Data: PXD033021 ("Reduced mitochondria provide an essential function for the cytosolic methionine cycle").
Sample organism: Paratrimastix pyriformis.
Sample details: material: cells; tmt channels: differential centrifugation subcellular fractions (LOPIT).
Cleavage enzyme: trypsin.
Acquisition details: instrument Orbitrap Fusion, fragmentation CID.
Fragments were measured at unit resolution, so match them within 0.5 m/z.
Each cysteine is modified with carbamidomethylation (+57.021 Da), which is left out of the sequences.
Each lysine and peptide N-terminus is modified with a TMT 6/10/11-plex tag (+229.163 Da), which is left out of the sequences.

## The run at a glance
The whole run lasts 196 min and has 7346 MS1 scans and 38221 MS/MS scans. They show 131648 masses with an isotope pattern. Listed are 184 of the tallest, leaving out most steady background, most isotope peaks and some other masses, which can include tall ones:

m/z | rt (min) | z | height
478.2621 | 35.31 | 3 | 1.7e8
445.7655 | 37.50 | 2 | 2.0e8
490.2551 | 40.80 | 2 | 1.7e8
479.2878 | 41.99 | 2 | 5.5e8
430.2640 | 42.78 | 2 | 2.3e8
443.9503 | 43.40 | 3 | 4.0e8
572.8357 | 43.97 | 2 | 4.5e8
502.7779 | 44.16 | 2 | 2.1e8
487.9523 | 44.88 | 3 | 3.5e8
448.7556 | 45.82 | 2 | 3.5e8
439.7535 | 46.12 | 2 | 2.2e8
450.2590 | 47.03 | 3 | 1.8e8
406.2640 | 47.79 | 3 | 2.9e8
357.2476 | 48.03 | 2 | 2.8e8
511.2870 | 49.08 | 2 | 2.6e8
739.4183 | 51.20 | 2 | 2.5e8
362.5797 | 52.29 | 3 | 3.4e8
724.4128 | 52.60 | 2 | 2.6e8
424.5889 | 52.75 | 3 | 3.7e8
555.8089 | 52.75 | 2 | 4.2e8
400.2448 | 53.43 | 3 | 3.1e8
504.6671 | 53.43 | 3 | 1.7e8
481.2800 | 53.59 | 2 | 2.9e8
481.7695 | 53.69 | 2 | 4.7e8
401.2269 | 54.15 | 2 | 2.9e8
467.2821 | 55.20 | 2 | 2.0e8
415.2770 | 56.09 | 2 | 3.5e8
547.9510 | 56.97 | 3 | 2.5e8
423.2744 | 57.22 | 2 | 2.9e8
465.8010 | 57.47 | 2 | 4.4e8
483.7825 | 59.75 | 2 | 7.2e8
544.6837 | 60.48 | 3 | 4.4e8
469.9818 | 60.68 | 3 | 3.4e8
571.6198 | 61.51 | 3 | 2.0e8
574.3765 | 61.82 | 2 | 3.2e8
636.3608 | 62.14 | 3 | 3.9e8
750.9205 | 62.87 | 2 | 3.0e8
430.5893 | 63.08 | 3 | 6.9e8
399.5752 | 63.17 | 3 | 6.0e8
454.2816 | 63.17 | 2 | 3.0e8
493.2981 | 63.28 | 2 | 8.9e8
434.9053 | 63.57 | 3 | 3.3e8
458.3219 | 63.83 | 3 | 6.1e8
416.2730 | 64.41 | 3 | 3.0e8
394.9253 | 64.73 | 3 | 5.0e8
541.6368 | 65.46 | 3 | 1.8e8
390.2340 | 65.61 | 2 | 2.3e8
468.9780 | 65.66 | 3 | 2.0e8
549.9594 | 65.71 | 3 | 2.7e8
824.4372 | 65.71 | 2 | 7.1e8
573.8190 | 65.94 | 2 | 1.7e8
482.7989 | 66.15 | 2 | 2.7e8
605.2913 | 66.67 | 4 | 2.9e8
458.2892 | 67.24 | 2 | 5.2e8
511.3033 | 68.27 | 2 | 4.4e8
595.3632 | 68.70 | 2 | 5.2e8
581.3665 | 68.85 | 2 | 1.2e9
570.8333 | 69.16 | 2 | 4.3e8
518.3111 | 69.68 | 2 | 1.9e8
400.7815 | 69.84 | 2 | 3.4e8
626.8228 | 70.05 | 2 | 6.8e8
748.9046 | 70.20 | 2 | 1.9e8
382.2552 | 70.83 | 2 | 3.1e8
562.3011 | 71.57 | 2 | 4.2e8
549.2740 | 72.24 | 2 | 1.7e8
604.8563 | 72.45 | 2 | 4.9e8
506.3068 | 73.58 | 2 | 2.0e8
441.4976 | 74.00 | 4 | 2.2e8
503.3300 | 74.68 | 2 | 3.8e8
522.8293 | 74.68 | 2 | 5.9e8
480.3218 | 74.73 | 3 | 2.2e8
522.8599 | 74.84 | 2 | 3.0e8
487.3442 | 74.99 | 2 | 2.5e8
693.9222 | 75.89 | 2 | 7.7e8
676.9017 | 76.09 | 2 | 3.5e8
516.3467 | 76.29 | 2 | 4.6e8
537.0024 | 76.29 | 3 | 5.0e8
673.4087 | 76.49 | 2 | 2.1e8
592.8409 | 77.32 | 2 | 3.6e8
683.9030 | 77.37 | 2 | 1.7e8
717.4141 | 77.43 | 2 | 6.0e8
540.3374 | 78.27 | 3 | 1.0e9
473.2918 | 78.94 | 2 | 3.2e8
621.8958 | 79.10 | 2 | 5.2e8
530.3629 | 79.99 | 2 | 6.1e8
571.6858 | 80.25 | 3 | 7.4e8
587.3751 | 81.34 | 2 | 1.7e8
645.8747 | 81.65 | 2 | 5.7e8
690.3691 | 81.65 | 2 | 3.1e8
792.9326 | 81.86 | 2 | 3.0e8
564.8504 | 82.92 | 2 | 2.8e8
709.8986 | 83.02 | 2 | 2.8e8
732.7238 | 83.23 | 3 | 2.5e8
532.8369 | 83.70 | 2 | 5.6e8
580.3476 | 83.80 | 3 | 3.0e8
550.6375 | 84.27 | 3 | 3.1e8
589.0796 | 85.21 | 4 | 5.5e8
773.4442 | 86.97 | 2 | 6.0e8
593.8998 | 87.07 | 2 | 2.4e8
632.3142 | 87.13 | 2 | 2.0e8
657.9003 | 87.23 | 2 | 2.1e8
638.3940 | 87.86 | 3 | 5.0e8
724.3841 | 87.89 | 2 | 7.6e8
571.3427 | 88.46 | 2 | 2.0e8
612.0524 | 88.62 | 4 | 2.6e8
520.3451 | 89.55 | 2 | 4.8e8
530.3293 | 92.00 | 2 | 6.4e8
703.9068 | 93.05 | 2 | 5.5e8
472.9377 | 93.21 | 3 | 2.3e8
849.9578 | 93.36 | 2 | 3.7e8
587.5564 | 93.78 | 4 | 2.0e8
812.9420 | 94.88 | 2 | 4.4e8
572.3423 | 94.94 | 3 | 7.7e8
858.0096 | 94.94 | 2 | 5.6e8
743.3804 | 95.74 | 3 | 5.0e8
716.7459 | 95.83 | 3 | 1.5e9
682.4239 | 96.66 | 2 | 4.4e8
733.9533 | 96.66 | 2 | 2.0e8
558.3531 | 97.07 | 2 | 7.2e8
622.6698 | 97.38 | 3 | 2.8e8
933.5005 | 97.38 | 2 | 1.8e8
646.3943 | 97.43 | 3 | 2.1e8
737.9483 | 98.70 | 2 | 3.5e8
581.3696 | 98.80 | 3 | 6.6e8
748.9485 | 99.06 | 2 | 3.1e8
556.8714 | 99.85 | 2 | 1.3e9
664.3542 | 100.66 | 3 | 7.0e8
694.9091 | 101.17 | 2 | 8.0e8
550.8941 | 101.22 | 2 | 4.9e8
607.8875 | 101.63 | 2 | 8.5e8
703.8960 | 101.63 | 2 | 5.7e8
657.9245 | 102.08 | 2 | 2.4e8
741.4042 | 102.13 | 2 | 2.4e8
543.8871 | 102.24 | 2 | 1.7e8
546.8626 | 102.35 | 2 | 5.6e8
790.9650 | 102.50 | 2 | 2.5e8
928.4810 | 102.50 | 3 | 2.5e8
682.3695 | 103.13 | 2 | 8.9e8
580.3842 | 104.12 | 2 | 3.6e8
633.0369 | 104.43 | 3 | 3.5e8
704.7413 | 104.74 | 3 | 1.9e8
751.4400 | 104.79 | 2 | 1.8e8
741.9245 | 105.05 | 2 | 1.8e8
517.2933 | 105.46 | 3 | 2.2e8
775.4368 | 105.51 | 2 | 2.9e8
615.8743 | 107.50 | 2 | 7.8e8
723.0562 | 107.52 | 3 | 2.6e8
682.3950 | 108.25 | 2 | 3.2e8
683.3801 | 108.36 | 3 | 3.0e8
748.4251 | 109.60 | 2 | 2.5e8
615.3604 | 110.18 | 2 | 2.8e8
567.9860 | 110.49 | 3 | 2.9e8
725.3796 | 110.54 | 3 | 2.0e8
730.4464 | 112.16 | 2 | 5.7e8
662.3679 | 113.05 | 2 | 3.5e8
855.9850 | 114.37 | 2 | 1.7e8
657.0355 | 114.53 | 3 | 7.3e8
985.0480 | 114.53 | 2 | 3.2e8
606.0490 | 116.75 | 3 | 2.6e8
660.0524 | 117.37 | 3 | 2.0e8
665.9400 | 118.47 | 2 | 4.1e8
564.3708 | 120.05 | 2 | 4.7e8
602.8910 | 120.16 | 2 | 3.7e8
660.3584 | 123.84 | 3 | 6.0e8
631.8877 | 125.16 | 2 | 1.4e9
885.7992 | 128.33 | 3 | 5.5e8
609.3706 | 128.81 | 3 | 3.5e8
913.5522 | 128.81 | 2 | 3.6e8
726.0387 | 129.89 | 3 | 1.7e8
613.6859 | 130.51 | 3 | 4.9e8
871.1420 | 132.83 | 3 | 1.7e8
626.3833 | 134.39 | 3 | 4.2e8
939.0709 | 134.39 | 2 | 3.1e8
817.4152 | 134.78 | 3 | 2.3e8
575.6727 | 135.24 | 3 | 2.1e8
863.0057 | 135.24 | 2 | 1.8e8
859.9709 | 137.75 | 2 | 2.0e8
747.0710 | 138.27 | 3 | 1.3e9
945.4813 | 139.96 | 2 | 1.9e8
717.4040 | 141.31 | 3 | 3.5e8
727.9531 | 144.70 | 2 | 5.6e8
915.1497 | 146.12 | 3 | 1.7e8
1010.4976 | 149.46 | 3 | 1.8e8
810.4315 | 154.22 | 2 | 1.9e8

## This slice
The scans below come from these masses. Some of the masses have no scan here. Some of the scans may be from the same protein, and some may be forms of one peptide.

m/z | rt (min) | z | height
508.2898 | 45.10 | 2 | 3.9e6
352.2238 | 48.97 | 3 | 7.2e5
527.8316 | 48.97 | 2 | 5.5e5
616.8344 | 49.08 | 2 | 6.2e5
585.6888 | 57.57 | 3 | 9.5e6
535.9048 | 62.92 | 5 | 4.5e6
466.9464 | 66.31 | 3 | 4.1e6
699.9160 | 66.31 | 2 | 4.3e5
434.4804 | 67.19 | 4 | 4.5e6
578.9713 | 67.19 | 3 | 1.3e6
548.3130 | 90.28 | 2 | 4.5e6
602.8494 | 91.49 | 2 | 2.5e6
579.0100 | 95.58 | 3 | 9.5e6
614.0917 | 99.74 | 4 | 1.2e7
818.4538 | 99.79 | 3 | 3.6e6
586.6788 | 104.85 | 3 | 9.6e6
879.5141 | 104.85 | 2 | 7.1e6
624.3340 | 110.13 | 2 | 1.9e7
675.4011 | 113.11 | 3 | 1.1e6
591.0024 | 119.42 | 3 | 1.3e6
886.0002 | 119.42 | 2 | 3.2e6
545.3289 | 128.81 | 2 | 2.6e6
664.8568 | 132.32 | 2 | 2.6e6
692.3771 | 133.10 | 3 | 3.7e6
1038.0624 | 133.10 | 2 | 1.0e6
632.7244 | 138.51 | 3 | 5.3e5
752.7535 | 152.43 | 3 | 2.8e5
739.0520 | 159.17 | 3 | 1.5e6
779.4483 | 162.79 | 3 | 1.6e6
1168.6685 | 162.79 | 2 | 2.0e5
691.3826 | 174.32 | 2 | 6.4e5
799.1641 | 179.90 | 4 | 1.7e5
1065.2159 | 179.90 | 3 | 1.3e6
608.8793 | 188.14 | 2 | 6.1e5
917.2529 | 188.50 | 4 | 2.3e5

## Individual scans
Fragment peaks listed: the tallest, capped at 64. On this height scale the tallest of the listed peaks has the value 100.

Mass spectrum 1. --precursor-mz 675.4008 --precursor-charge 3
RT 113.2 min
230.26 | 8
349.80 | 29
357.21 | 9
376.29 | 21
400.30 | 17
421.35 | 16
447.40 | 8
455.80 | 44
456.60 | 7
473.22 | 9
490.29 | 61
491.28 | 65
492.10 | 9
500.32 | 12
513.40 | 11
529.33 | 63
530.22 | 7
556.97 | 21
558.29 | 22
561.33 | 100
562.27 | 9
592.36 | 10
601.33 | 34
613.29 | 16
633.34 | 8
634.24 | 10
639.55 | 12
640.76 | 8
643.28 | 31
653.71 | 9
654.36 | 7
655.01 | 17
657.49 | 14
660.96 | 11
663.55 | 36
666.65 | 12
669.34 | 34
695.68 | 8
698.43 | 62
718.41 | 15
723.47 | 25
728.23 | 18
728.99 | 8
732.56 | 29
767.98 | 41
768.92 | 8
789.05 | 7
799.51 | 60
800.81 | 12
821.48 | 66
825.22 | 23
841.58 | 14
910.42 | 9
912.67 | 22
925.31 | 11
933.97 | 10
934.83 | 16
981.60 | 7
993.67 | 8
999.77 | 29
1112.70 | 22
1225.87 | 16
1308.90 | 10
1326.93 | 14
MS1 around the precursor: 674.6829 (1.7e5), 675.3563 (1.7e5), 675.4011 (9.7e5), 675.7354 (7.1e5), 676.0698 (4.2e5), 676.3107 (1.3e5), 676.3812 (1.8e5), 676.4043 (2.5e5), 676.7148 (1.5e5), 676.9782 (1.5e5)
Fragment annotation: 376.29 is y1, 490.29 is y2, 561.33 is y3, 698.43 is y4, 349.80 is y4 2+, 799.51 is y5, 400.30 is y5 2+, 912.67 is y6, 592.36 is y9 2+, 558.29 is b4, 841.58 is b7, 500.32 is b9 2+, 1112.70 is b10, 556.97 is b10 2+, 1225.87 is b11, 613.29 is b11 2+, 1326.93 is b12, 732.56 is b13 2+, 767.98 is b14 2+, 825.22 is b15 2+, 654.36 is b5-NH3, 455.80 is b8-H2O 2+, 981.60 is b9-H2O, 491.28 is b9-H2O 2+, 655.01 is b12-H2O 2+, 723.47 is b13-H2O 2+, 513.40 is y7 2+ or y13 3+, 669.34 is precursor-H2O 3+, 562.27 is y3 isotope
Plausible peptides:
* EGAALGLSALLTHANK | secure, 99%

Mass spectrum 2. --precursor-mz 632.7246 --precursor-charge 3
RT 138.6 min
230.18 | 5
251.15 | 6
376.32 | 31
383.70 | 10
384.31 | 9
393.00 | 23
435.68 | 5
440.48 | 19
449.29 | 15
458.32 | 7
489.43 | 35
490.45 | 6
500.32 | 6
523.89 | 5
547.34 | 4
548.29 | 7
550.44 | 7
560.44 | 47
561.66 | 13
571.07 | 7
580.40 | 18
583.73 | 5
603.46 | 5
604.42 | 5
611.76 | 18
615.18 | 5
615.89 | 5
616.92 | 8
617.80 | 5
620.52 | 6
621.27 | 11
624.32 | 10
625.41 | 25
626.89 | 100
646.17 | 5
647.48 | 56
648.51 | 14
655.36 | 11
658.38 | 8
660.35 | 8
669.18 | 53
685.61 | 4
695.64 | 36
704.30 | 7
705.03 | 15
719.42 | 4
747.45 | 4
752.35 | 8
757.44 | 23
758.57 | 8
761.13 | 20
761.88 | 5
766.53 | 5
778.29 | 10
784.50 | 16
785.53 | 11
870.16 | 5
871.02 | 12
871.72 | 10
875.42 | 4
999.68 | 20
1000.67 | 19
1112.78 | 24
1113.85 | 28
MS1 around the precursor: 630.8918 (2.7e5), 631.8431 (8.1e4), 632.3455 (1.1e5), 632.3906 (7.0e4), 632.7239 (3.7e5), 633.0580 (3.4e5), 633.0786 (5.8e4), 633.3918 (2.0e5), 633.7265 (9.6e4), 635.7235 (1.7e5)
Fragment annotation: 376.32 is y1, 489.43 is y2, 560.44 is y3, 647.48 is y4, 784.50 is y5, 393.00 is y5 2+, 449.29 is y6 2+, 458.32 is b2, 658.38 is b4, 757.44 is b5, 999.68 is b7, 500.32 is b7 2+, 1112.78 is b8, 625.41 is b9 2+, 669.18 is b10 2+, 761.13 is b12 2+, 766.53 is y5-H2O, 695.64 is b11-H2O 2+, 626.89 is precursor-H2O 3+, 490.45 is y2 isotope, 648.51 is y4 isotope, 758.57 is b5 isotope
Plausible peptides:
* LDSLVIELHSALK | secure, 99%

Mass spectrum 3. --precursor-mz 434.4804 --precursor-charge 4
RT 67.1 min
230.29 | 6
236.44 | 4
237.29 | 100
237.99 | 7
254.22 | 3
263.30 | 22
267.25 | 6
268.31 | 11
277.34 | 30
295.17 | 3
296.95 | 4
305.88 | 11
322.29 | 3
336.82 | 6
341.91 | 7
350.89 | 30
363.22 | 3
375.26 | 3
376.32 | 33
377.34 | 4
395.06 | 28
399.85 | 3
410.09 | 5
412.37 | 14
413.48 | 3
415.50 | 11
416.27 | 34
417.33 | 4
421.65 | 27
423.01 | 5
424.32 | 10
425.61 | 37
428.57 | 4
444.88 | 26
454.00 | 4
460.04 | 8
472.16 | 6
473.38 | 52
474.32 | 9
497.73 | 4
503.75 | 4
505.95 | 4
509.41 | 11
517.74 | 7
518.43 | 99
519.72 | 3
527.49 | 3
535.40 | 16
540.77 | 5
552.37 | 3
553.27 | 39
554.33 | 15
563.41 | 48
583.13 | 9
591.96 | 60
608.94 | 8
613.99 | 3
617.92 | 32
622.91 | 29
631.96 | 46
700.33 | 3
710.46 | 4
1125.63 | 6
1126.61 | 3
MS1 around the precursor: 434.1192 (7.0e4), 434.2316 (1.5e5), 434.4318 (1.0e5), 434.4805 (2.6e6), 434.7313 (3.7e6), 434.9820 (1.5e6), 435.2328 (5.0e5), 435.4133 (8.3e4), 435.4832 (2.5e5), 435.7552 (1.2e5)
Fragment annotation: 376.32 is y1, 473.38 is y2, 237.29 is y2 2+, 305.88 is y3 2+, 363.22 is y4 2+, 444.88 is y5 2+, 518.43 is y6 2+, 591.96 is y7 2+, 395.06 is y7 3+, 416.27 is b2, 553.27 is b3, 277.34 is b3 2+, 700.33 is b4, 350.89 is b4 2+, 424.32 is b5 2+, 505.95 is b6 2+, 1125.63 is b7, 563.41 is b7 2+, 631.96 is b8 2+, 421.65 is b8 3+, 509.41 is y6-H2O 2+, 535.40 is b3-H2O, 415.50 is b5-H2O 2+, 622.91 is b8-H2O 2+, 377.34 is y1 isotope, 417.33 is b2 isotope, 474.32 is y2 isotope, 554.33 is b3 isotope, 1126.61 is b7 isotope
Plausible peptides:
* ADHFFYDHPK | secure, 99%

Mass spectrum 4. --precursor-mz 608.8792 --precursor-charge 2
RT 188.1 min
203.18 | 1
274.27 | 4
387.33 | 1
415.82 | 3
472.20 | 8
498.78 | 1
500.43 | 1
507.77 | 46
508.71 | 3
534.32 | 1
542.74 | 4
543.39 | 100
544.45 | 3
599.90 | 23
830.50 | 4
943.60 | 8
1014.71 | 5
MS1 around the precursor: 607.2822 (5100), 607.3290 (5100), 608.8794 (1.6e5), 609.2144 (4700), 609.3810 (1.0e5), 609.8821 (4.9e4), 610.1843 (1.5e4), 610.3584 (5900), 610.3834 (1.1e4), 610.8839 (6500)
Fragment annotation: 203.18 is y2, 274.27 is y3, 387.33 is y4, 500.43 is y5, 830.50 is b5, 943.60 is b6, 1014.71 is b7, 599.90 is precursor-H2O 2+
Plausible peptides:
* WVTTLIAAL | secure, 99%

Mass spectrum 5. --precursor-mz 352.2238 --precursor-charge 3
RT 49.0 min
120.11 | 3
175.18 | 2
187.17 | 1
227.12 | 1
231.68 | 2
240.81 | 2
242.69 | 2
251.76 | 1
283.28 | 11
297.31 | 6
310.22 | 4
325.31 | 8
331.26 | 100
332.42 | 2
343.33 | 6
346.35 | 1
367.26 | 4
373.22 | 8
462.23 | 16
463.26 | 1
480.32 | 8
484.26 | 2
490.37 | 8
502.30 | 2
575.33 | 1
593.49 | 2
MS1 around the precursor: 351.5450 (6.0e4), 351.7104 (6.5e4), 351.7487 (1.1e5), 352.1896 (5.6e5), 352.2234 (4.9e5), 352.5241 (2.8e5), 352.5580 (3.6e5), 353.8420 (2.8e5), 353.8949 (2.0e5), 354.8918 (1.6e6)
Fragment annotation: 462.23 is y4, 575.33 is y5, 367.26 is b1, 480.32 is b2, 593.49 is b3, 297.31 is b3 2+, 331.26 is y3-H2O, 463.26 is y4 isotope
Plausible peptides:
* HLILSSR | probable, 95%

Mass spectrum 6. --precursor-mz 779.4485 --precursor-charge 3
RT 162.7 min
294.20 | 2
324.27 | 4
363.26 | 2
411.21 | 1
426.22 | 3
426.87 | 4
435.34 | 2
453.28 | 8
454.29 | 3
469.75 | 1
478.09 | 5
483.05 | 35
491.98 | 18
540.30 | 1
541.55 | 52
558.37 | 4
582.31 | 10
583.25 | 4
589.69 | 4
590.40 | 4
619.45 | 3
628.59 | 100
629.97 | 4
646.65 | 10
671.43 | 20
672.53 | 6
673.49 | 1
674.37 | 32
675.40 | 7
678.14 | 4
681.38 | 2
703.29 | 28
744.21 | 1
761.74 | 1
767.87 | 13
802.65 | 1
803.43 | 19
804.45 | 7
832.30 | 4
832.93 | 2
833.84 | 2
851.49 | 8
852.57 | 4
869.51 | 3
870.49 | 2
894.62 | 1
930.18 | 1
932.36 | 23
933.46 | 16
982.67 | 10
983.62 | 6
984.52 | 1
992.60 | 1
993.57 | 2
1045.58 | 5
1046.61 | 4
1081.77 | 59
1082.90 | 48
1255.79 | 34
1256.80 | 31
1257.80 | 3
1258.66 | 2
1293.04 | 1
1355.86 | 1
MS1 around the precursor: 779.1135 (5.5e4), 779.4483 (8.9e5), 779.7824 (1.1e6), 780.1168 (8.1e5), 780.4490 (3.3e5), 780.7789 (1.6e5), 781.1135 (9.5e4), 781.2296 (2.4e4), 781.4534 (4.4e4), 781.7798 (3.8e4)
Fragment annotation: 363.26 is y3, 674.37 is y6, 803.43 is y7, 932.36 is y8, 1045.58 is y9, 1255.79 is y11, 628.59 is y11 2+, 678.14 is y12 2+, 558.37 is b3, 671.43 is b4, 869.51 is b6, 982.67 is b7, 491.98 is b7 2+, 541.55 is b8 2+, 646.65 is b10 2+, 703.29 is b11 2+, 767.87 is b12 2+, 832.30 is b13 2+, 619.45 is y11-H2O 2+, 851.49 is b6-H2O, 1081.77 is b8 or b18 2+, 672.53 is b4 isotope, 675.40 is y6 isotope, 804.45 is y7 isotope, 933.46 is y8 isotope, 983.62 is b7 isotope, 1256.80 is y11 isotope
Plausible peptides:
* QSLLPTLVPLLEEPVDSTR | secure, 99%

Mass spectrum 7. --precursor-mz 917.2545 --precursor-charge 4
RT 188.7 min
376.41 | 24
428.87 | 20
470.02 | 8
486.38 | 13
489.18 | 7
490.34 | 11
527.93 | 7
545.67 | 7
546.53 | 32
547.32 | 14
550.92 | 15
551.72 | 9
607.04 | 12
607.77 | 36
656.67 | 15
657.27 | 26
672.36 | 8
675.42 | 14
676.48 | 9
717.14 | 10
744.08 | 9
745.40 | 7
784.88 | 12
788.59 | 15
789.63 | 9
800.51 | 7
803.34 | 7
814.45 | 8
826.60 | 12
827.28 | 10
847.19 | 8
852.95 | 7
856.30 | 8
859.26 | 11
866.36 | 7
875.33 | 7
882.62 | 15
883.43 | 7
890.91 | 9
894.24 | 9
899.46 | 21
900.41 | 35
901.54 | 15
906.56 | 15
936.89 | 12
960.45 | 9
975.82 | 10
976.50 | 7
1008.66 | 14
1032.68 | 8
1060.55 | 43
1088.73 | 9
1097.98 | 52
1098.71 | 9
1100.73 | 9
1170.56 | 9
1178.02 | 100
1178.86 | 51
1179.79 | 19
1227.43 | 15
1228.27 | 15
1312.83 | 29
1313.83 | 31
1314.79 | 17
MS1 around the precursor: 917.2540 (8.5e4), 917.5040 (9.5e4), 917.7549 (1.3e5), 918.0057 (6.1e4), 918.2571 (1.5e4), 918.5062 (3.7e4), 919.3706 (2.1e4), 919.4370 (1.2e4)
Fragment annotation: 376.41 is y1, 546.53 is y3, 675.42 is y4, 788.59 is y5, 859.26 is y14 2+, 1008.66 is y17 2+, 1178.02 is y20 2+, 1227.43 is y21 2+, 672.36 is b5, 1100.73 is b9, 1312.83 is b11, 882.62 is b15 2+, 975.82 is b17 2+, 789.63 is y5 isotope
Plausible peptides:
* AVGSQAIDEIVPQLLDALDGENSELALEGLK | secure, 98%

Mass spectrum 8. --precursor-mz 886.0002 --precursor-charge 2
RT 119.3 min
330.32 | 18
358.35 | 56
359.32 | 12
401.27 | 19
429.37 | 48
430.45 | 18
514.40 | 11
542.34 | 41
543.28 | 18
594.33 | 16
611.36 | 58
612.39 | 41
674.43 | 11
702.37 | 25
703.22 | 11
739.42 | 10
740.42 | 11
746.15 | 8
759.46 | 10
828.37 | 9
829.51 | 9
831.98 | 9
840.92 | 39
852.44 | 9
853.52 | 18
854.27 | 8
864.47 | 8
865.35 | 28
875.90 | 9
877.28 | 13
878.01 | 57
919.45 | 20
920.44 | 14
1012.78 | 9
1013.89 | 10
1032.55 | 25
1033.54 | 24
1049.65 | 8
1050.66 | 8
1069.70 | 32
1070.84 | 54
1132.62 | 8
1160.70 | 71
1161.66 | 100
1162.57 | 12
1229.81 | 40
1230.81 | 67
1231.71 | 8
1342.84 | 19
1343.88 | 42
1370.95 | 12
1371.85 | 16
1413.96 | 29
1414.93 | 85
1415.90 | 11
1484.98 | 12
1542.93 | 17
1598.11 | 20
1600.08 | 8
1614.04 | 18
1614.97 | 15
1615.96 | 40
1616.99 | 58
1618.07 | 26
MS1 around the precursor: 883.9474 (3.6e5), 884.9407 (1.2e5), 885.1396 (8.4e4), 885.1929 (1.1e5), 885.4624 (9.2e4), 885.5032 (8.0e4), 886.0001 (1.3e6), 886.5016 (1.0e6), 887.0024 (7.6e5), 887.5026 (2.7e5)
Fragment annotation: 611.36 is y5, 739.42 is y6, 852.44 is y7, 1012.78 is y8, 1069.70 is y9, 1229.81 is y10, 1342.84 is y11, 1413.96 is y12, 358.35 is b1, 429.37 is b2, 542.34 is b3, 702.37 is b4, 759.46 is b5, 919.45 is b6, 1032.55 is b7, 1160.70 is b8, 1370.95 is b10, 330.32 is a1, 674.43 is a4, 1132.62 is a8, 401.27 is y3 or a2, 514.40 is y4 or a3, 877.28 is precursor-H2O 2+, 359.32 is b1 isotope, 430.45 is b2 isotope, 543.28 is b3 isotope, 703.22 is b4 isotope, 920.44 is b6 isotope
Plausible peptides:
* QALCGCLQPLLLR | secure, 99%

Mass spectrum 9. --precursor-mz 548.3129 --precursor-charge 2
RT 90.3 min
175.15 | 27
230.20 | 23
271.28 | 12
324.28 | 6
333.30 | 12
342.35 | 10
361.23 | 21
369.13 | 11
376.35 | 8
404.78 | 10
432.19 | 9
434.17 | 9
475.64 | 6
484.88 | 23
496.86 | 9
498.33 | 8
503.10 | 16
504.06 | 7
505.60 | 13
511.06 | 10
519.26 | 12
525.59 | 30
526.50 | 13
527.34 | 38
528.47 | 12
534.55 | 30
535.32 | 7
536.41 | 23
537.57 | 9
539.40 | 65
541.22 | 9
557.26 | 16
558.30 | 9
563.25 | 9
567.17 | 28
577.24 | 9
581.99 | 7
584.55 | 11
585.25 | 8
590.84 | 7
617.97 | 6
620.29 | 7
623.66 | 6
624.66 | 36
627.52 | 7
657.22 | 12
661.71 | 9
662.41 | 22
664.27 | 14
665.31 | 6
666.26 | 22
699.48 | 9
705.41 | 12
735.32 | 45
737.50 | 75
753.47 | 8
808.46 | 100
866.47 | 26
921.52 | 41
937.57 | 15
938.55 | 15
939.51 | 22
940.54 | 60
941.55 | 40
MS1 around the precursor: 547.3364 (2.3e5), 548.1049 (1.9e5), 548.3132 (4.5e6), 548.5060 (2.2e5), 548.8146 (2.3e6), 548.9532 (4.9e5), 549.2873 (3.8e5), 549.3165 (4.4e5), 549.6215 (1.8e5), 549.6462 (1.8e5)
Fragment annotation: 175.15 is y1, 577.24 is y5, 664.27 is y6, 735.32 is y7, 361.23 is b1, 432.19 is b2, 519.26 is b3, 666.26 is b4, 737.50 is b5, 808.46 is b6, 921.52 is b7, 333.30 is a1, 539.40 is precursor-H2O 2+, 665.31 is y6 isotope
Plausible peptides:
* MASFAALR | probable, 95%

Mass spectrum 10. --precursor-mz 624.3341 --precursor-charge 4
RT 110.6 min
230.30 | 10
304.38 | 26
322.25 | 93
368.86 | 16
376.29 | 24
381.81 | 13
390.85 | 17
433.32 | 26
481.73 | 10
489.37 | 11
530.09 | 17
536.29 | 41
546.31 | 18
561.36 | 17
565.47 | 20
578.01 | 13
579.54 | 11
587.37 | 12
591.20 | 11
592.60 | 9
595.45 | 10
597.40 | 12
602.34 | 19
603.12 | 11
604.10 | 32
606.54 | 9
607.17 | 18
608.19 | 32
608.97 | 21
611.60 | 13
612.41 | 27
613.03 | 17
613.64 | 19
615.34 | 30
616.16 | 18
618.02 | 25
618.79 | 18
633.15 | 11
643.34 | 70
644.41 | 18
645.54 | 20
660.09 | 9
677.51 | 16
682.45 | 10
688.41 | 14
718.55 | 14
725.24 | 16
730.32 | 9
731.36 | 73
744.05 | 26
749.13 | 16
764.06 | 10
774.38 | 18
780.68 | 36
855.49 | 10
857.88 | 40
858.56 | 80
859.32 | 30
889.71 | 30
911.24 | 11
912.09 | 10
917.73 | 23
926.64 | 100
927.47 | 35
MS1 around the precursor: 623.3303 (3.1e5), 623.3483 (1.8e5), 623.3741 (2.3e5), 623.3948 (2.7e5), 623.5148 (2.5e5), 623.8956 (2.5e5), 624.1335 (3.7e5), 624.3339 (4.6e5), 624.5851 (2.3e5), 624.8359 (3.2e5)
Fragment annotation: none made
Plausible peptides: not identified

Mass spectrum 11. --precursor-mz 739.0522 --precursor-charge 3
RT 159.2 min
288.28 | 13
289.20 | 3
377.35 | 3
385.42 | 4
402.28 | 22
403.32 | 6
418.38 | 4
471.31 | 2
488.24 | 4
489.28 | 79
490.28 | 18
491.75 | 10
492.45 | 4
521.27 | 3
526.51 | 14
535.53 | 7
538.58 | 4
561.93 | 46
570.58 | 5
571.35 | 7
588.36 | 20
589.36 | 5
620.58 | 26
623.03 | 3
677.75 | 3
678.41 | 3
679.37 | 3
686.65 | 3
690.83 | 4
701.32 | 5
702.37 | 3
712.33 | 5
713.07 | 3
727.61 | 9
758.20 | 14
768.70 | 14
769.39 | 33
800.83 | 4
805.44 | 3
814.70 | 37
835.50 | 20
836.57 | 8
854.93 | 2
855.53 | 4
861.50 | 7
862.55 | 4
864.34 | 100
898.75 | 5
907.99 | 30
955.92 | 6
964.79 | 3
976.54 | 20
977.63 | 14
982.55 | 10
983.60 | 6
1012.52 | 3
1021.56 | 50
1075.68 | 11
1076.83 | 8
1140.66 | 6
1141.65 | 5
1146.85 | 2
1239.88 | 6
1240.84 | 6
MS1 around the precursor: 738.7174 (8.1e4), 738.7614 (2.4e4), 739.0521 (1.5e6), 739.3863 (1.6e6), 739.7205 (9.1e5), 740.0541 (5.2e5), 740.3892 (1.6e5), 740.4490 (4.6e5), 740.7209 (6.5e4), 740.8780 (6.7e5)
Fragment annotation: 288.28 is y2, 402.28 is y3, 489.28 is y4, 588.36 is y5, 861.50 is y7, 976.54 is y8, 1075.68 is y9, 690.83 is y12 2+, 769.39 is y14 2+, 377.35 is b1, 521.27 is b3, 679.37 is b5, 835.50 is b7, 982.55 is b8, 491.75 is b8 2+, 1140.66 is b10, 620.58 is b11 2+, 758.20 is b13 2+, 814.70 is b14 2+, 864.34 is b15 2+, 471.31 is y4-H2O, 526.51 is b9-H2O 2+, 561.93 is b10-H2O 2+, 805.44 is b14-H2O 2+, 854.93 is b15-H2O 2+, 403.32 is y3 isotope, 490.28 is y4 isotope, 589.36 is y5 isotope, 836.57 is b7 isotope, 862.55 is y7 isotope, 977.63 is y8 isotope, 983.60 is b8 isotope, 1076.83 is y9 isotope, 1141.65 is b10 isotope
Plausible peptides:
* FGSTGGVFSAVDCLVSNIR | secure, 99%

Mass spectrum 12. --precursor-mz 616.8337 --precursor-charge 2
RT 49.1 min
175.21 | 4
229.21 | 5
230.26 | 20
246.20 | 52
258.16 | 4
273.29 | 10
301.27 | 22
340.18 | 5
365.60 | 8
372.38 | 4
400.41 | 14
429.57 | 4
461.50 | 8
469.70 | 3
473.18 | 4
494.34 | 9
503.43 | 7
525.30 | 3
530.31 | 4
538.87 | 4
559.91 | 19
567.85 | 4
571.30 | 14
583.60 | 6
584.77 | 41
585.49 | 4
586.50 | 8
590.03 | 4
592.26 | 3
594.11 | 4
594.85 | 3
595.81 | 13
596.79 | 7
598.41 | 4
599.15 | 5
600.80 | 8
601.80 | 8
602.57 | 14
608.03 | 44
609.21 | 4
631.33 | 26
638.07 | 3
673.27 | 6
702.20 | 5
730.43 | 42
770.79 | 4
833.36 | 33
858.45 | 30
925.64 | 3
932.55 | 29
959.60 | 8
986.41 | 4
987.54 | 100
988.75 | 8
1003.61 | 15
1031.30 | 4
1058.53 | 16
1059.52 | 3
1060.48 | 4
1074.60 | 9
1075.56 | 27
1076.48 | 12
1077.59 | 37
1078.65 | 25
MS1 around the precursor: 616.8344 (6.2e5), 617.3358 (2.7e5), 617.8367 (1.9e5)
Fragment annotation: 175.21 is y1, 246.20 is y2, 833.36 is y7, 932.55 is y8, 301.27 is b1, 400.41 is b2, 631.33 is b4, 730.43 is b5, 858.45 is b6, 987.54 is b7, 1058.53 is b8, 229.21 is y2-NH3, 273.29 is a1, 372.38 is a2, 608.03 is precursor-H2O 2+, 1059.52 is b8 isotope
Plausible peptides:
* AVCAVQEAR | secure, 99%

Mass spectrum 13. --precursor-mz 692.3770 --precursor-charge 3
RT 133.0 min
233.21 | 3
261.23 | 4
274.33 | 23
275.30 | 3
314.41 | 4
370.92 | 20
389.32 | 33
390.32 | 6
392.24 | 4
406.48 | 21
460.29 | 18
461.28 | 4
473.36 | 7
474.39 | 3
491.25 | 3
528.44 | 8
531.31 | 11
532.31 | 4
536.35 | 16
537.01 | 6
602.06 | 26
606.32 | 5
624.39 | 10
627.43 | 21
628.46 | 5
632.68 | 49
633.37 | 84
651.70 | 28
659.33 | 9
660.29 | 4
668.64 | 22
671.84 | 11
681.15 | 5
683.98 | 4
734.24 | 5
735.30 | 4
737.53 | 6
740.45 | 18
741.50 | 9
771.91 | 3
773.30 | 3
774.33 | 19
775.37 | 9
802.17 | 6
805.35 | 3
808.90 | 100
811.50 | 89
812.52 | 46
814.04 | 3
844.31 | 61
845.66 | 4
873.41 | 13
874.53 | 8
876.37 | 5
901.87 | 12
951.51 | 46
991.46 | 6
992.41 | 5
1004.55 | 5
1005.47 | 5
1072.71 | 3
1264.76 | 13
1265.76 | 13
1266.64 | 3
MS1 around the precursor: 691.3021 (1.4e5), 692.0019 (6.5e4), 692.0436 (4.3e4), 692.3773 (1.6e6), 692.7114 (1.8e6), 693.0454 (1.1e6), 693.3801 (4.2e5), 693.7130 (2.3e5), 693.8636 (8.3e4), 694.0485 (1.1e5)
Fragment annotation: 274.33 is y2, 389.32 is y3, 460.29 is y4, 531.31 is y5, 659.33 is y6, 774.33 is y7, 873.41 is y8, 1004.55 is y9, 1264.76 is y11, 632.68 is y11 2+, 668.64 is y12 2+, 528.44 is b3, 627.43 is b4, 740.45 is b5, 370.92 is b5 2+, 811.50 is b6, 406.48 is b6 2+, 536.35 is b8 2+, 602.06 is b9 2+, 651.70 is b10 2+, 808.90 is b13 2+, 844.31 is b14 2+, 901.87 is b15 2+, 390.32 is y3 isotope, 461.28 is y4 isotope, 532.31 is y5 isotope, 628.46 is b4 isotope, 660.29 is y6 isotope, 741.50 is b5 isotope, 775.37 is y7 isotope, 812.52 is b6 isotope, 874.53 is y8 isotope
Plausible peptides:
* AINVLAPYMVDQAADVR | secure, 99%

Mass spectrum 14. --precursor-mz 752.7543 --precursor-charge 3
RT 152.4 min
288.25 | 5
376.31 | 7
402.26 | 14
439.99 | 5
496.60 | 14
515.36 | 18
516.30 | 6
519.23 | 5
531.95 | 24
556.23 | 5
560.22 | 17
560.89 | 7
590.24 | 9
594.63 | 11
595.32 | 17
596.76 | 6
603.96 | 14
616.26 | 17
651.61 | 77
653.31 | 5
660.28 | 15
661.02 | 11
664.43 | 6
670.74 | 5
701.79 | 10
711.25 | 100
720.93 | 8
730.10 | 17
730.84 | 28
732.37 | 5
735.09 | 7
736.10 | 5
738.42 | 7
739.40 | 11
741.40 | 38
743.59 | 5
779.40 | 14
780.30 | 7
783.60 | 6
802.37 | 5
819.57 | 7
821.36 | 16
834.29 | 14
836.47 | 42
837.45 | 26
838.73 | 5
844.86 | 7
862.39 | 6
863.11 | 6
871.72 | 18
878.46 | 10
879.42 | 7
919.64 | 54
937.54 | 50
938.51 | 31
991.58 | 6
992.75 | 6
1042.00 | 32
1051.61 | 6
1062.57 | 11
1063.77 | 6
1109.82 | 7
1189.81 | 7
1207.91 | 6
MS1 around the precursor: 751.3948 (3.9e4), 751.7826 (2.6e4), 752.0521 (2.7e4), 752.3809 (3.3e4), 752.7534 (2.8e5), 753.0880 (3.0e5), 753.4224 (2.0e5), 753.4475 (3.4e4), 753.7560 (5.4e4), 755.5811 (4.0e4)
Fragment annotation: 288.25 is y2, 402.26 is y3, 515.36 is y4, 616.26 is y5, 779.40 is y6, 836.47 is y7, 937.54 is y8, 878.46 is b6, 991.58 is b7, 1062.57 is b8, 531.95 is b8 2+, 603.96 is b10 2+, 660.28 is b11 2+, 711.25 is b12 2+, 739.40 is b13 2+, 821.36 is b14 2+, 871.72 is b15 2+, 1042.00 is b18 2+, 651.61 is b11-H2O 2+, 560.22 is b9 2+ or y10-H2O 2+, 595.32 is b10-H2O 2+ or b10-NH3 2+, 516.30 is y4 isotope, 780.30 is y6 isotope, 837.45 is y7 isotope, 938.51 is y8 isotope, 1063.77 is b8 isotope
Plausible peptides:
* DIYSGLIAGSITGYTLNIR | secure, 99%

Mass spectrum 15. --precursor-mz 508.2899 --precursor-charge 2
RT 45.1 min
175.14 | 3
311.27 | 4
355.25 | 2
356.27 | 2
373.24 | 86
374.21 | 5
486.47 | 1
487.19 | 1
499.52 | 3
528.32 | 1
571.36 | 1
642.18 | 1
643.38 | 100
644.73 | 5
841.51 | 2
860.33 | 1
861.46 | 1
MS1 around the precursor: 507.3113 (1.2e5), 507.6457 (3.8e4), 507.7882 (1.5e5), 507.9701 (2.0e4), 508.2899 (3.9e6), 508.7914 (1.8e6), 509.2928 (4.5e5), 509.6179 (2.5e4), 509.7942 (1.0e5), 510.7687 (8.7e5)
Fragment annotation: 175.14 is y1, 373.24 is y3, 528.32 is b3, 643.38 is b4, 841.51 is b6, 499.52 is precursor-H2O 2+, 374.21 is y3 isotope
Plausible peptides:
* ALNDPTR | probable, 95%

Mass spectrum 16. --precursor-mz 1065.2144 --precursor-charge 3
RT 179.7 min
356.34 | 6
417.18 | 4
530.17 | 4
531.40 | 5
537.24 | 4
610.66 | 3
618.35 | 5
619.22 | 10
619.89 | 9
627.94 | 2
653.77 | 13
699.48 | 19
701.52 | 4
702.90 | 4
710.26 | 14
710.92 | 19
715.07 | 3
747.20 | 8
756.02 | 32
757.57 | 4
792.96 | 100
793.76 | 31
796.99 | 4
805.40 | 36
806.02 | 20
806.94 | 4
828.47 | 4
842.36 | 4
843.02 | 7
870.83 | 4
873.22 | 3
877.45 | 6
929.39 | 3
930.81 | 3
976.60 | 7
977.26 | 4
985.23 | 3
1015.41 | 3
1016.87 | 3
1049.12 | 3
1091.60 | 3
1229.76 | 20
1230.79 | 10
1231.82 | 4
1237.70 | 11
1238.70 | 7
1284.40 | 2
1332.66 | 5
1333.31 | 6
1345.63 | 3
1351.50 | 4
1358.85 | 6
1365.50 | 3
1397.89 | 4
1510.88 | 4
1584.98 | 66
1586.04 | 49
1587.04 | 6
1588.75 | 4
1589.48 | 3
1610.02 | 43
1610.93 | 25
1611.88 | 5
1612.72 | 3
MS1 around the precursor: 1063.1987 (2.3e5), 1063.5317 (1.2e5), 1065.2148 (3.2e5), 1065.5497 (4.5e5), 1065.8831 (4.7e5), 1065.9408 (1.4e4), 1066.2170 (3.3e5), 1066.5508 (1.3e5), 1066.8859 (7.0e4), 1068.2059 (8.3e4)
Fragment annotation: 417.18 is y3, 757.57 is y6, 1229.76 is y10, 1358.85 is y11, 1584.98 is y13, 792.96 is y13 2+, 531.40 is b3, 618.35 is b4, 877.45 is b7, 976.60 is b8, 1237.70 is b10, 699.48 is b11 2+, 1510.88 is b12, 756.02 is b12 2+, 1610.02 is b13, 805.40 is b13 2+, 1230.79 is y10 isotope, 1238.70 is b10 isotope, 1586.04 is y13 isotope, 1610.93 is b13 isotope
Plausible peptides:
* STLSSGDVNFCLVPEEPFDLNLLLER | secure, 99%

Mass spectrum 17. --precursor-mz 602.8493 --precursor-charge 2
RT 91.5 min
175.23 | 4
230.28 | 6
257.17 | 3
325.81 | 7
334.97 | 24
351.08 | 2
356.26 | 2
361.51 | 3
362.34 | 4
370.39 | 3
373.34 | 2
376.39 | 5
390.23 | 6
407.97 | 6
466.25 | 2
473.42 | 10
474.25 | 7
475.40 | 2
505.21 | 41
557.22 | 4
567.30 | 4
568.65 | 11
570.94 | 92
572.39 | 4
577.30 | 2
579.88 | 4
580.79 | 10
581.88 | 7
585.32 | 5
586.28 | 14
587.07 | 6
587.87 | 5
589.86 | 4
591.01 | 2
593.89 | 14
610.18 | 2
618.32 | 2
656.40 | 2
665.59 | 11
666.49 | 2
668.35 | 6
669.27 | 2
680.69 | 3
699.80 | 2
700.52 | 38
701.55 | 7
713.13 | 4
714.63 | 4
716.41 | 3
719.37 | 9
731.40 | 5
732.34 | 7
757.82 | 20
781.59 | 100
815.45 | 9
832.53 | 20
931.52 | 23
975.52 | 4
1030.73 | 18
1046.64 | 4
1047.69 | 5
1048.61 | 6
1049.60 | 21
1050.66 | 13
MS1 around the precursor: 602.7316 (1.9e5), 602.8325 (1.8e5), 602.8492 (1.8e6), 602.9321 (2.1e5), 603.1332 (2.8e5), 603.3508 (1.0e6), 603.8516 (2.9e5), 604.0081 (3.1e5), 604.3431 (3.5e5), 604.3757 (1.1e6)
Fragment annotation: 175.23 is y1, 373.34 is y3, 700.52 is y6, 815.45 is y7, 390.23 is b1, 505.21 is b2, 618.32 is b3, 719.37 is b4, 832.53 is b5, 931.52 is b6, 1030.73 is b7, 257.17 is y2-NH3, 356.26 is y3-NH3, 362.34 is a1, 593.89 is precursor-H2O 2+, 701.55 is y6 isotope
Plausible peptides:
* CDLTLVVR | secure, 99%

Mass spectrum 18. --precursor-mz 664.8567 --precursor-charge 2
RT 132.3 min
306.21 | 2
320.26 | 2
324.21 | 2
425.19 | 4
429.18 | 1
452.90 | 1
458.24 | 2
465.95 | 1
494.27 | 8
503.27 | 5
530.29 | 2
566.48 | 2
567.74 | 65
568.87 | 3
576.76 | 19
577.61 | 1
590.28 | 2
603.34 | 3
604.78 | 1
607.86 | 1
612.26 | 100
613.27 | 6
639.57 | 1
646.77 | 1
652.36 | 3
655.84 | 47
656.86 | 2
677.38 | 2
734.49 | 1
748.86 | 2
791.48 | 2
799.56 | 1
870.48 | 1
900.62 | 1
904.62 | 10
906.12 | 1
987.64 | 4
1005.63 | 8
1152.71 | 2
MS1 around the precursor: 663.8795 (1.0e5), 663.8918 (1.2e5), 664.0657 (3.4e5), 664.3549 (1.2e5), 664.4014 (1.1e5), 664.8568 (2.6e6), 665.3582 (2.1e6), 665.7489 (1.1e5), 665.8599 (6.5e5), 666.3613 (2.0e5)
Fragment annotation: 324.21 is y3, 425.19 is y4, 652.36 is y7, 677.38 is b5, 734.49 is b6, 791.48 is b7, 904.62 is b8, 1005.63 is b9, 1152.71 is b10, 306.21 is y3-H2O, 987.64 is b9-H2O, 655.84 is precursor-H2O 2+
Plausible peptides:
* AGATFGGLTFAS | secure, 99%

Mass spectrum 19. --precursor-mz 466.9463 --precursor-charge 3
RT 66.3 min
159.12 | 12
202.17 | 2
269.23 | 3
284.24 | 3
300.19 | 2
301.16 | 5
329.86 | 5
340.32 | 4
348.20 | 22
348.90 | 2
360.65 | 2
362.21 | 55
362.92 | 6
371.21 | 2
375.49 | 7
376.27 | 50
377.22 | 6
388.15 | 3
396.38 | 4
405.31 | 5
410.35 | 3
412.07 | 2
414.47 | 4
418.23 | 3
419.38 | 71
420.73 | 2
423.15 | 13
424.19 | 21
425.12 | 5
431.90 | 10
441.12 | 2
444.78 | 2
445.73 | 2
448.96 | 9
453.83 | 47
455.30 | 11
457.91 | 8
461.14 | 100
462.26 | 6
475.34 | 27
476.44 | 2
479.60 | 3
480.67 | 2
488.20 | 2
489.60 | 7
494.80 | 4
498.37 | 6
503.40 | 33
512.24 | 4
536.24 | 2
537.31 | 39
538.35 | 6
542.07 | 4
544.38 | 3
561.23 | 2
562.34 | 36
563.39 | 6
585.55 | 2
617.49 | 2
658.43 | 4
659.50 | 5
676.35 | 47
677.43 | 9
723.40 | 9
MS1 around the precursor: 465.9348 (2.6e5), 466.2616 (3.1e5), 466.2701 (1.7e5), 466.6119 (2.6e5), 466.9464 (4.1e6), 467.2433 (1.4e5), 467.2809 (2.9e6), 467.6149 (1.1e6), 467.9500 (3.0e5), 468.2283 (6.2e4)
Fragment annotation: 376.27 is y1, 475.34 is y2, 562.34 is y3, 676.35 is y4, 431.90 is y5 2+, 424.19 is b2, 537.31 is b3, 723.40 is b4, 362.21 is b4 2+, 419.38 is b5 2+, 512.24 is b7 2+, 544.38 is y3-H2O, 453.83 is b6-H2O 2+, 503.40 is b7-H2O 2+, 461.14 is precursor-H2O 3+, 159.12 is W immonium, 377.22 is y1 isotope, 425.12 is b2 isotope, 476.44 is y2 isotope, 538.35 is b3 isotope, 563.39 is y3 isotope, 677.43 is y4 isotope
Plausible peptides:
* GHLWNSVK | secure, 99%

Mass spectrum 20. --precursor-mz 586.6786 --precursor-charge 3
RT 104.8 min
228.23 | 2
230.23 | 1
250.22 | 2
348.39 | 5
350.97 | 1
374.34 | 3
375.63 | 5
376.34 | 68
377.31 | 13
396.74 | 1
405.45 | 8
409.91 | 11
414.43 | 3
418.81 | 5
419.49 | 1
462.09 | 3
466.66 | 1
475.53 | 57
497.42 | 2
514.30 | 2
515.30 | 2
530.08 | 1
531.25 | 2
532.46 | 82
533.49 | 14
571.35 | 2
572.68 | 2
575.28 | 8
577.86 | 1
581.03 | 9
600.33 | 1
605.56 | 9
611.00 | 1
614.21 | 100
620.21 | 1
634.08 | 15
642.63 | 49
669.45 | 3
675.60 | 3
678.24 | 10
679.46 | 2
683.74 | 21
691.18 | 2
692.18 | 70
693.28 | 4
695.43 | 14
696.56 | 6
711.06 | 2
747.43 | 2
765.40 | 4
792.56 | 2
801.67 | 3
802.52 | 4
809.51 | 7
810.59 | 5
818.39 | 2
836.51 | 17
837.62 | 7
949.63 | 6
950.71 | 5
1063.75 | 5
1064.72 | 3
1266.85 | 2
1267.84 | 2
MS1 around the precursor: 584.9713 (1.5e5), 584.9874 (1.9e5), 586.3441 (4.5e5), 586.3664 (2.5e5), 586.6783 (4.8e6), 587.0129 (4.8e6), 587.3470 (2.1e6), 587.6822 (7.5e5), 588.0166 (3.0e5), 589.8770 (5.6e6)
Fragment annotation: 376.34 is y1, 532.46 is y3, 695.43 is y4, 348.39 is y4 2+, 809.51 is y5, 405.45 is y5 2+, 462.09 is y6 2+, 414.43 is b2, 765.40 is b5, 836.51 is b6, 418.81 is b6 2+, 949.63 is b7, 1063.75 is b8, 614.21 is b9 2+, 642.63 is b10 2+, 692.18 is b11 2+, 409.91 is b6-H2O 2+, 475.53 is b7 2+ or y2, 581.03 is precursor-H2O 3+, 377.31 is y1 isotope, 533.49 is y3 isotope, 696.56 is y4 isotope, 810.59 is y5 isotope, 837.62 is b6 isotope, 950.71 is b7 isotope, 1064.72 is b8 isotope
Plausible peptides:
* AITYSALNYGVK | secure, 99%

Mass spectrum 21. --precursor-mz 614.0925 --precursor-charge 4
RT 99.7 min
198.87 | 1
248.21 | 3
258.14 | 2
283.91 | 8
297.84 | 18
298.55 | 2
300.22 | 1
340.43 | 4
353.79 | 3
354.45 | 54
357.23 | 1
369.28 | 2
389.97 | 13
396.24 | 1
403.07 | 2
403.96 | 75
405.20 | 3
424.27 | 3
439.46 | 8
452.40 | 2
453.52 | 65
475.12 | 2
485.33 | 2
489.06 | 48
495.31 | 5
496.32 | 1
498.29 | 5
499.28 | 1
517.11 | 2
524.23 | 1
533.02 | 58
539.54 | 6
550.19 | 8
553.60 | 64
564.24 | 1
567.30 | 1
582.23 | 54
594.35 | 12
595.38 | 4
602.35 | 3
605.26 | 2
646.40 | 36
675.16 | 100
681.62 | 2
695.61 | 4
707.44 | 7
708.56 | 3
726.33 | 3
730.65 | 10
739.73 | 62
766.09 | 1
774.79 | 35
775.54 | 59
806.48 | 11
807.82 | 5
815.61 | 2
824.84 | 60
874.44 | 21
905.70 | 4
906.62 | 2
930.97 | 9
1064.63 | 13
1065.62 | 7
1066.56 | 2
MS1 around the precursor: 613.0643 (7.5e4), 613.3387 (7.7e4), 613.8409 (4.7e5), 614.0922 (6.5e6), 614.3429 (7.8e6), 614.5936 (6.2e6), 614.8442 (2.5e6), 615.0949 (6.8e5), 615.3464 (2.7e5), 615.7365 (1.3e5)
Fragment annotation: 498.29 is y4, 726.33 is y6, 1064.63 is y9, 533.02 is y9 2+, 675.16 is y13 2+, 739.73 is y14 2+, 774.79 is y15 2+, 517.11 is y15 3+, 824.84 is y16 2+, 550.19 is y16 3+, 874.44 is y17 2+, 930.97 is y18 2+, 424.27 is b2, 495.31 is b3, 248.21 is b3 2+, 594.35 is b4, 297.84 is b4 2+, 707.44 is b5, 354.45 is b5 2+, 806.48 is b6, 403.96 is b6 2+, 905.70 is b7, 453.52 is b7 2+, 489.06 is b8 2+, 553.60 is b9 2+, 695.61 is b13 2+, 730.65 is y14-H2O 2+, 582.23 is b10 2+ or y10 2+, 496.32 is b3 isotope, 499.28 is y4 isotope, 595.38 is b4 isotope, 708.56 is b5 isotope, 906.62 is b7 isotope, 1065.62 is y9 isotope
Plausible peptides:
* GHAVLVVAEGAGVPQLIDEGHR | secure, 99%

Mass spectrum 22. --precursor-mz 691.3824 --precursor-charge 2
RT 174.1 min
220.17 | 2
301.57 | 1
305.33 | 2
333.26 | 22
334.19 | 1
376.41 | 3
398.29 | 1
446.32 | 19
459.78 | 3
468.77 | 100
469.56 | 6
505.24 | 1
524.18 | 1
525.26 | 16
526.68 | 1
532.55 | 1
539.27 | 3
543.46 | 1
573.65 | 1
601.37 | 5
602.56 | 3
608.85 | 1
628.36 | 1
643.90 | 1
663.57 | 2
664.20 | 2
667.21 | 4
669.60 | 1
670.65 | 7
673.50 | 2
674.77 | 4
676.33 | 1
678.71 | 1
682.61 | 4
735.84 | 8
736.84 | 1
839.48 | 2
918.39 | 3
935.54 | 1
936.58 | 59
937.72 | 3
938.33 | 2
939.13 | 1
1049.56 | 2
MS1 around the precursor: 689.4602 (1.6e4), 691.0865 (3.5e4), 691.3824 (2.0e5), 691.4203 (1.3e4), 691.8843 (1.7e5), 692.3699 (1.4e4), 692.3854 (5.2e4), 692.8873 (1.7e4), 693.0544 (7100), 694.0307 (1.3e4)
Fragment annotation: none made
Plausible peptides: unassigned

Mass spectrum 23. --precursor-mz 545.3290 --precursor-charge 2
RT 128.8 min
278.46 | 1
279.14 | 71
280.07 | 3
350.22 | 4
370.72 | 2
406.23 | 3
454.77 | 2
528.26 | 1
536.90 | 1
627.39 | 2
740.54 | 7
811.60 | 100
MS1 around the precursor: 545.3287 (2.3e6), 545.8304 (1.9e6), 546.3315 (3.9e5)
Compared with scan 13, this peptide measures about 985.47 Da lighter. Recurring here: scan 13's b4, b5 and b6. Moved by the same mass: that scan's y11 to 279.14 (y2 here).
Fragment annotation: 279.14 is y2, 350.22 is y3, 627.39 is b4, 740.54 is b5, 811.60 is b6
Plausible peptides:
* AINVLAPY | secure, 99%

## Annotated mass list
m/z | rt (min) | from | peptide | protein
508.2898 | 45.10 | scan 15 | ALNDPTR | Stalled ribosome sensor GCN1-like HEAT repeats region domain-containing protein (A0ABQ8UUW6)
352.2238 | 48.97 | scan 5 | HLILSSR | Beta-ketoacyl synthase (A0ABQ8UV11)
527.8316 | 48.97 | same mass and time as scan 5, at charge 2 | HLILSSR | Beta-ketoacyl synthase (A0ABQ8UV11)
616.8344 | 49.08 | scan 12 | AVCAVQEAR | Uncharacterized protein (A0ABQ8UPS6)
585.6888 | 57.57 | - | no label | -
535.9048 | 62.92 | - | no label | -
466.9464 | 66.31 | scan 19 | GHLWNSVK | Pyrophosphate:fructose 6-phosphate phosphotransferase (A0ABQ8UHM6)
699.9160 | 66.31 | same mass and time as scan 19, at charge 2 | GHLWNSVK | Pyrophosphate:fructose 6-phosphate phosphotransferase (A0ABQ8UHM6)
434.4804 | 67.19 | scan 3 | ADHFFYDHPK | Beta-ketoacyl synthase (A0ABQ8UV11)
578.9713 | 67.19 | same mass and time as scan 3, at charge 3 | ADHFFYDHPK | Beta-ketoacyl synthase (A0ABQ8UV11)
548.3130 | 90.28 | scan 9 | MASFAALR | Stalled ribosome sensor GCN1-like HEAT repeats region domain-containing protein (A0ABQ8UUW6)
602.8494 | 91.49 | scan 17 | CDLTLVVR | Stalled ribosome sensor GCN1-like HEAT repeats region domain-containing protein (A0ABQ8UUW6)
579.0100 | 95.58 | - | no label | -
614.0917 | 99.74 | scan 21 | GHAVLVVAEGAGVPQLIDEGHR | Pyrophosphate:fructose 6-phosphate phosphotransferase (A0ABQ8UHM6)
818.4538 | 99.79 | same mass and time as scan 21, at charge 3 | GHAVLVVAEGAGVPQLIDEGHR | Pyrophosphate:fructose 6-phosphate phosphotransferase (A0ABQ8UHM6)
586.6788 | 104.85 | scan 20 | AITYSALNYGVK | Pyrophosphate:fructose 6-phosphate phosphotransferase (A0ABQ8UHM6)
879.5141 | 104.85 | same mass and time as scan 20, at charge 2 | AITYSALNYGVK | Pyrophosphate:fructose 6-phosphate phosphotransferase (A0ABQ8UHM6)
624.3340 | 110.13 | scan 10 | no label | -
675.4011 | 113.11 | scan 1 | EGAALGLSALLTHANK | Stalled ribosome sensor GCN1-like HEAT repeats region domain-containing protein (A0ABQ8UUW6)
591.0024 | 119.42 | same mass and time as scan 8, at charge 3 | QALCGCLQPLLLR | Stalled ribosome sensor GCN1-like HEAT repeats region domain-containing protein (A0ABQ8UUW6)
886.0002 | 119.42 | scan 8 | QALCGCLQPLLLR | Stalled ribosome sensor GCN1-like HEAT repeats region domain-containing protein (A0ABQ8UUW6)
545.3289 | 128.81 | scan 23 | AINVLAPY | Stalled ribosome sensor GCN1-like HEAT repeats region domain-containing protein (A0ABQ8UUW6)
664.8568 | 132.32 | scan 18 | AGATFGGLTFAS | Mitochondrial import inner membrane translocase subunit TIM22 (M4QSK9)
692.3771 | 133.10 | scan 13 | AINVLAPYMVDQAADVR | Stalled ribosome sensor GCN1-like HEAT repeats region domain-containing protein (A0ABQ8UUW6)
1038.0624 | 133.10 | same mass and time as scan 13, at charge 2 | AINVLAPYMVDQAADVR | Stalled ribosome sensor GCN1-like HEAT repeats region domain-containing protein (A0ABQ8UUW6)
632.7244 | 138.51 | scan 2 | LDSLVIELHSALK | Stalled ribosome sensor GCN1-like HEAT repeats region domain-containing protein (A0ABQ8UUW6)
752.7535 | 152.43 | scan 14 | DIYSGLIAGSITGYTLNIR | Mitochondrial import inner membrane translocase subunit TIM22 (M4QSK9)
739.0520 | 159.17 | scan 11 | FGSTGGVFSAVDCLVSNIR | Mitochondrial import inner membrane translocase subunit TIM22 (M4QSK9)
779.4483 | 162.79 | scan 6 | QSLLPTLVPLLEEPVDSTR | Stalled ribosome sensor GCN1-like HEAT repeats region domain-containing protein (A0ABQ8UUW6)
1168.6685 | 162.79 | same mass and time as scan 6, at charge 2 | QSLLPTLVPLLEEPVDSTR | Stalled ribosome sensor GCN1-like HEAT repeats region domain-containing protein (A0ABQ8UUW6)
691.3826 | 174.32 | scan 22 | no label | -
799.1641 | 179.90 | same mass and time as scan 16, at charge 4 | STLSSGDVNFCLVPEEPFDLNLLLER | Pyrophosphate:fructose 6-phosphate phosphotransferase (A0ABQ8UHM6)
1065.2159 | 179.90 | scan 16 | STLSSGDVNFCLVPEEPFDLNLLLER | Pyrophosphate:fructose 6-phosphate phosphotransferase (A0ABQ8UHM6)
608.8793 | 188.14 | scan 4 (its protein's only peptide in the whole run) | WVTTLIAAL | ARM repeat superfamily protein (A0ABQ8UY07) (rests on one peptide)
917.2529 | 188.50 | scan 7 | AVGSQAIDEIVPQLLDALDGENSELALEGLK | Stalled ribosome sensor GCN1-like HEAT repeats region domain-containing protein (A0ABQ8UUW6)

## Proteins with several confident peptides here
- Scans 1, 2, 6, 7, 8, 9, 13, 15, 17 and 23: 10 peptides of Stalled ribosome sensor GCN1-like HEAT repeats region domain-containing protein (PAPYR_2126, A0ABQ8UUW6). These scans cover residues 201-208, 288-303, 342-372, 668-674, 707-719, 750-768, 890-902 and 926-950 of its 1049 residues.
- Scans 3 and 5: 2 peptides of Beta-ketoacyl synthase (PAPYR_159, A0ABQ8UV11). These scans cover residues 121-127 and 234-243 of its 263 residues.
- Scans 11, 14 and 18: 3 peptides of Mitochondrial import inner membrane translocase subunit TIM22 (PAPYR_9, M4QSK9). These scans cover residues 72-90, 94-112 and 121-132 of its 169 residues.
- Scans 16, 19, 20 and 21: 4 peptides of Pyrophosphate:fructose 6-phosphate phosphotransferase (PAPYR_7759, A0ABQ8UHM6). These scans cover residues 164-175, 327-352, 361-382 and 587-594 of its 599 residues.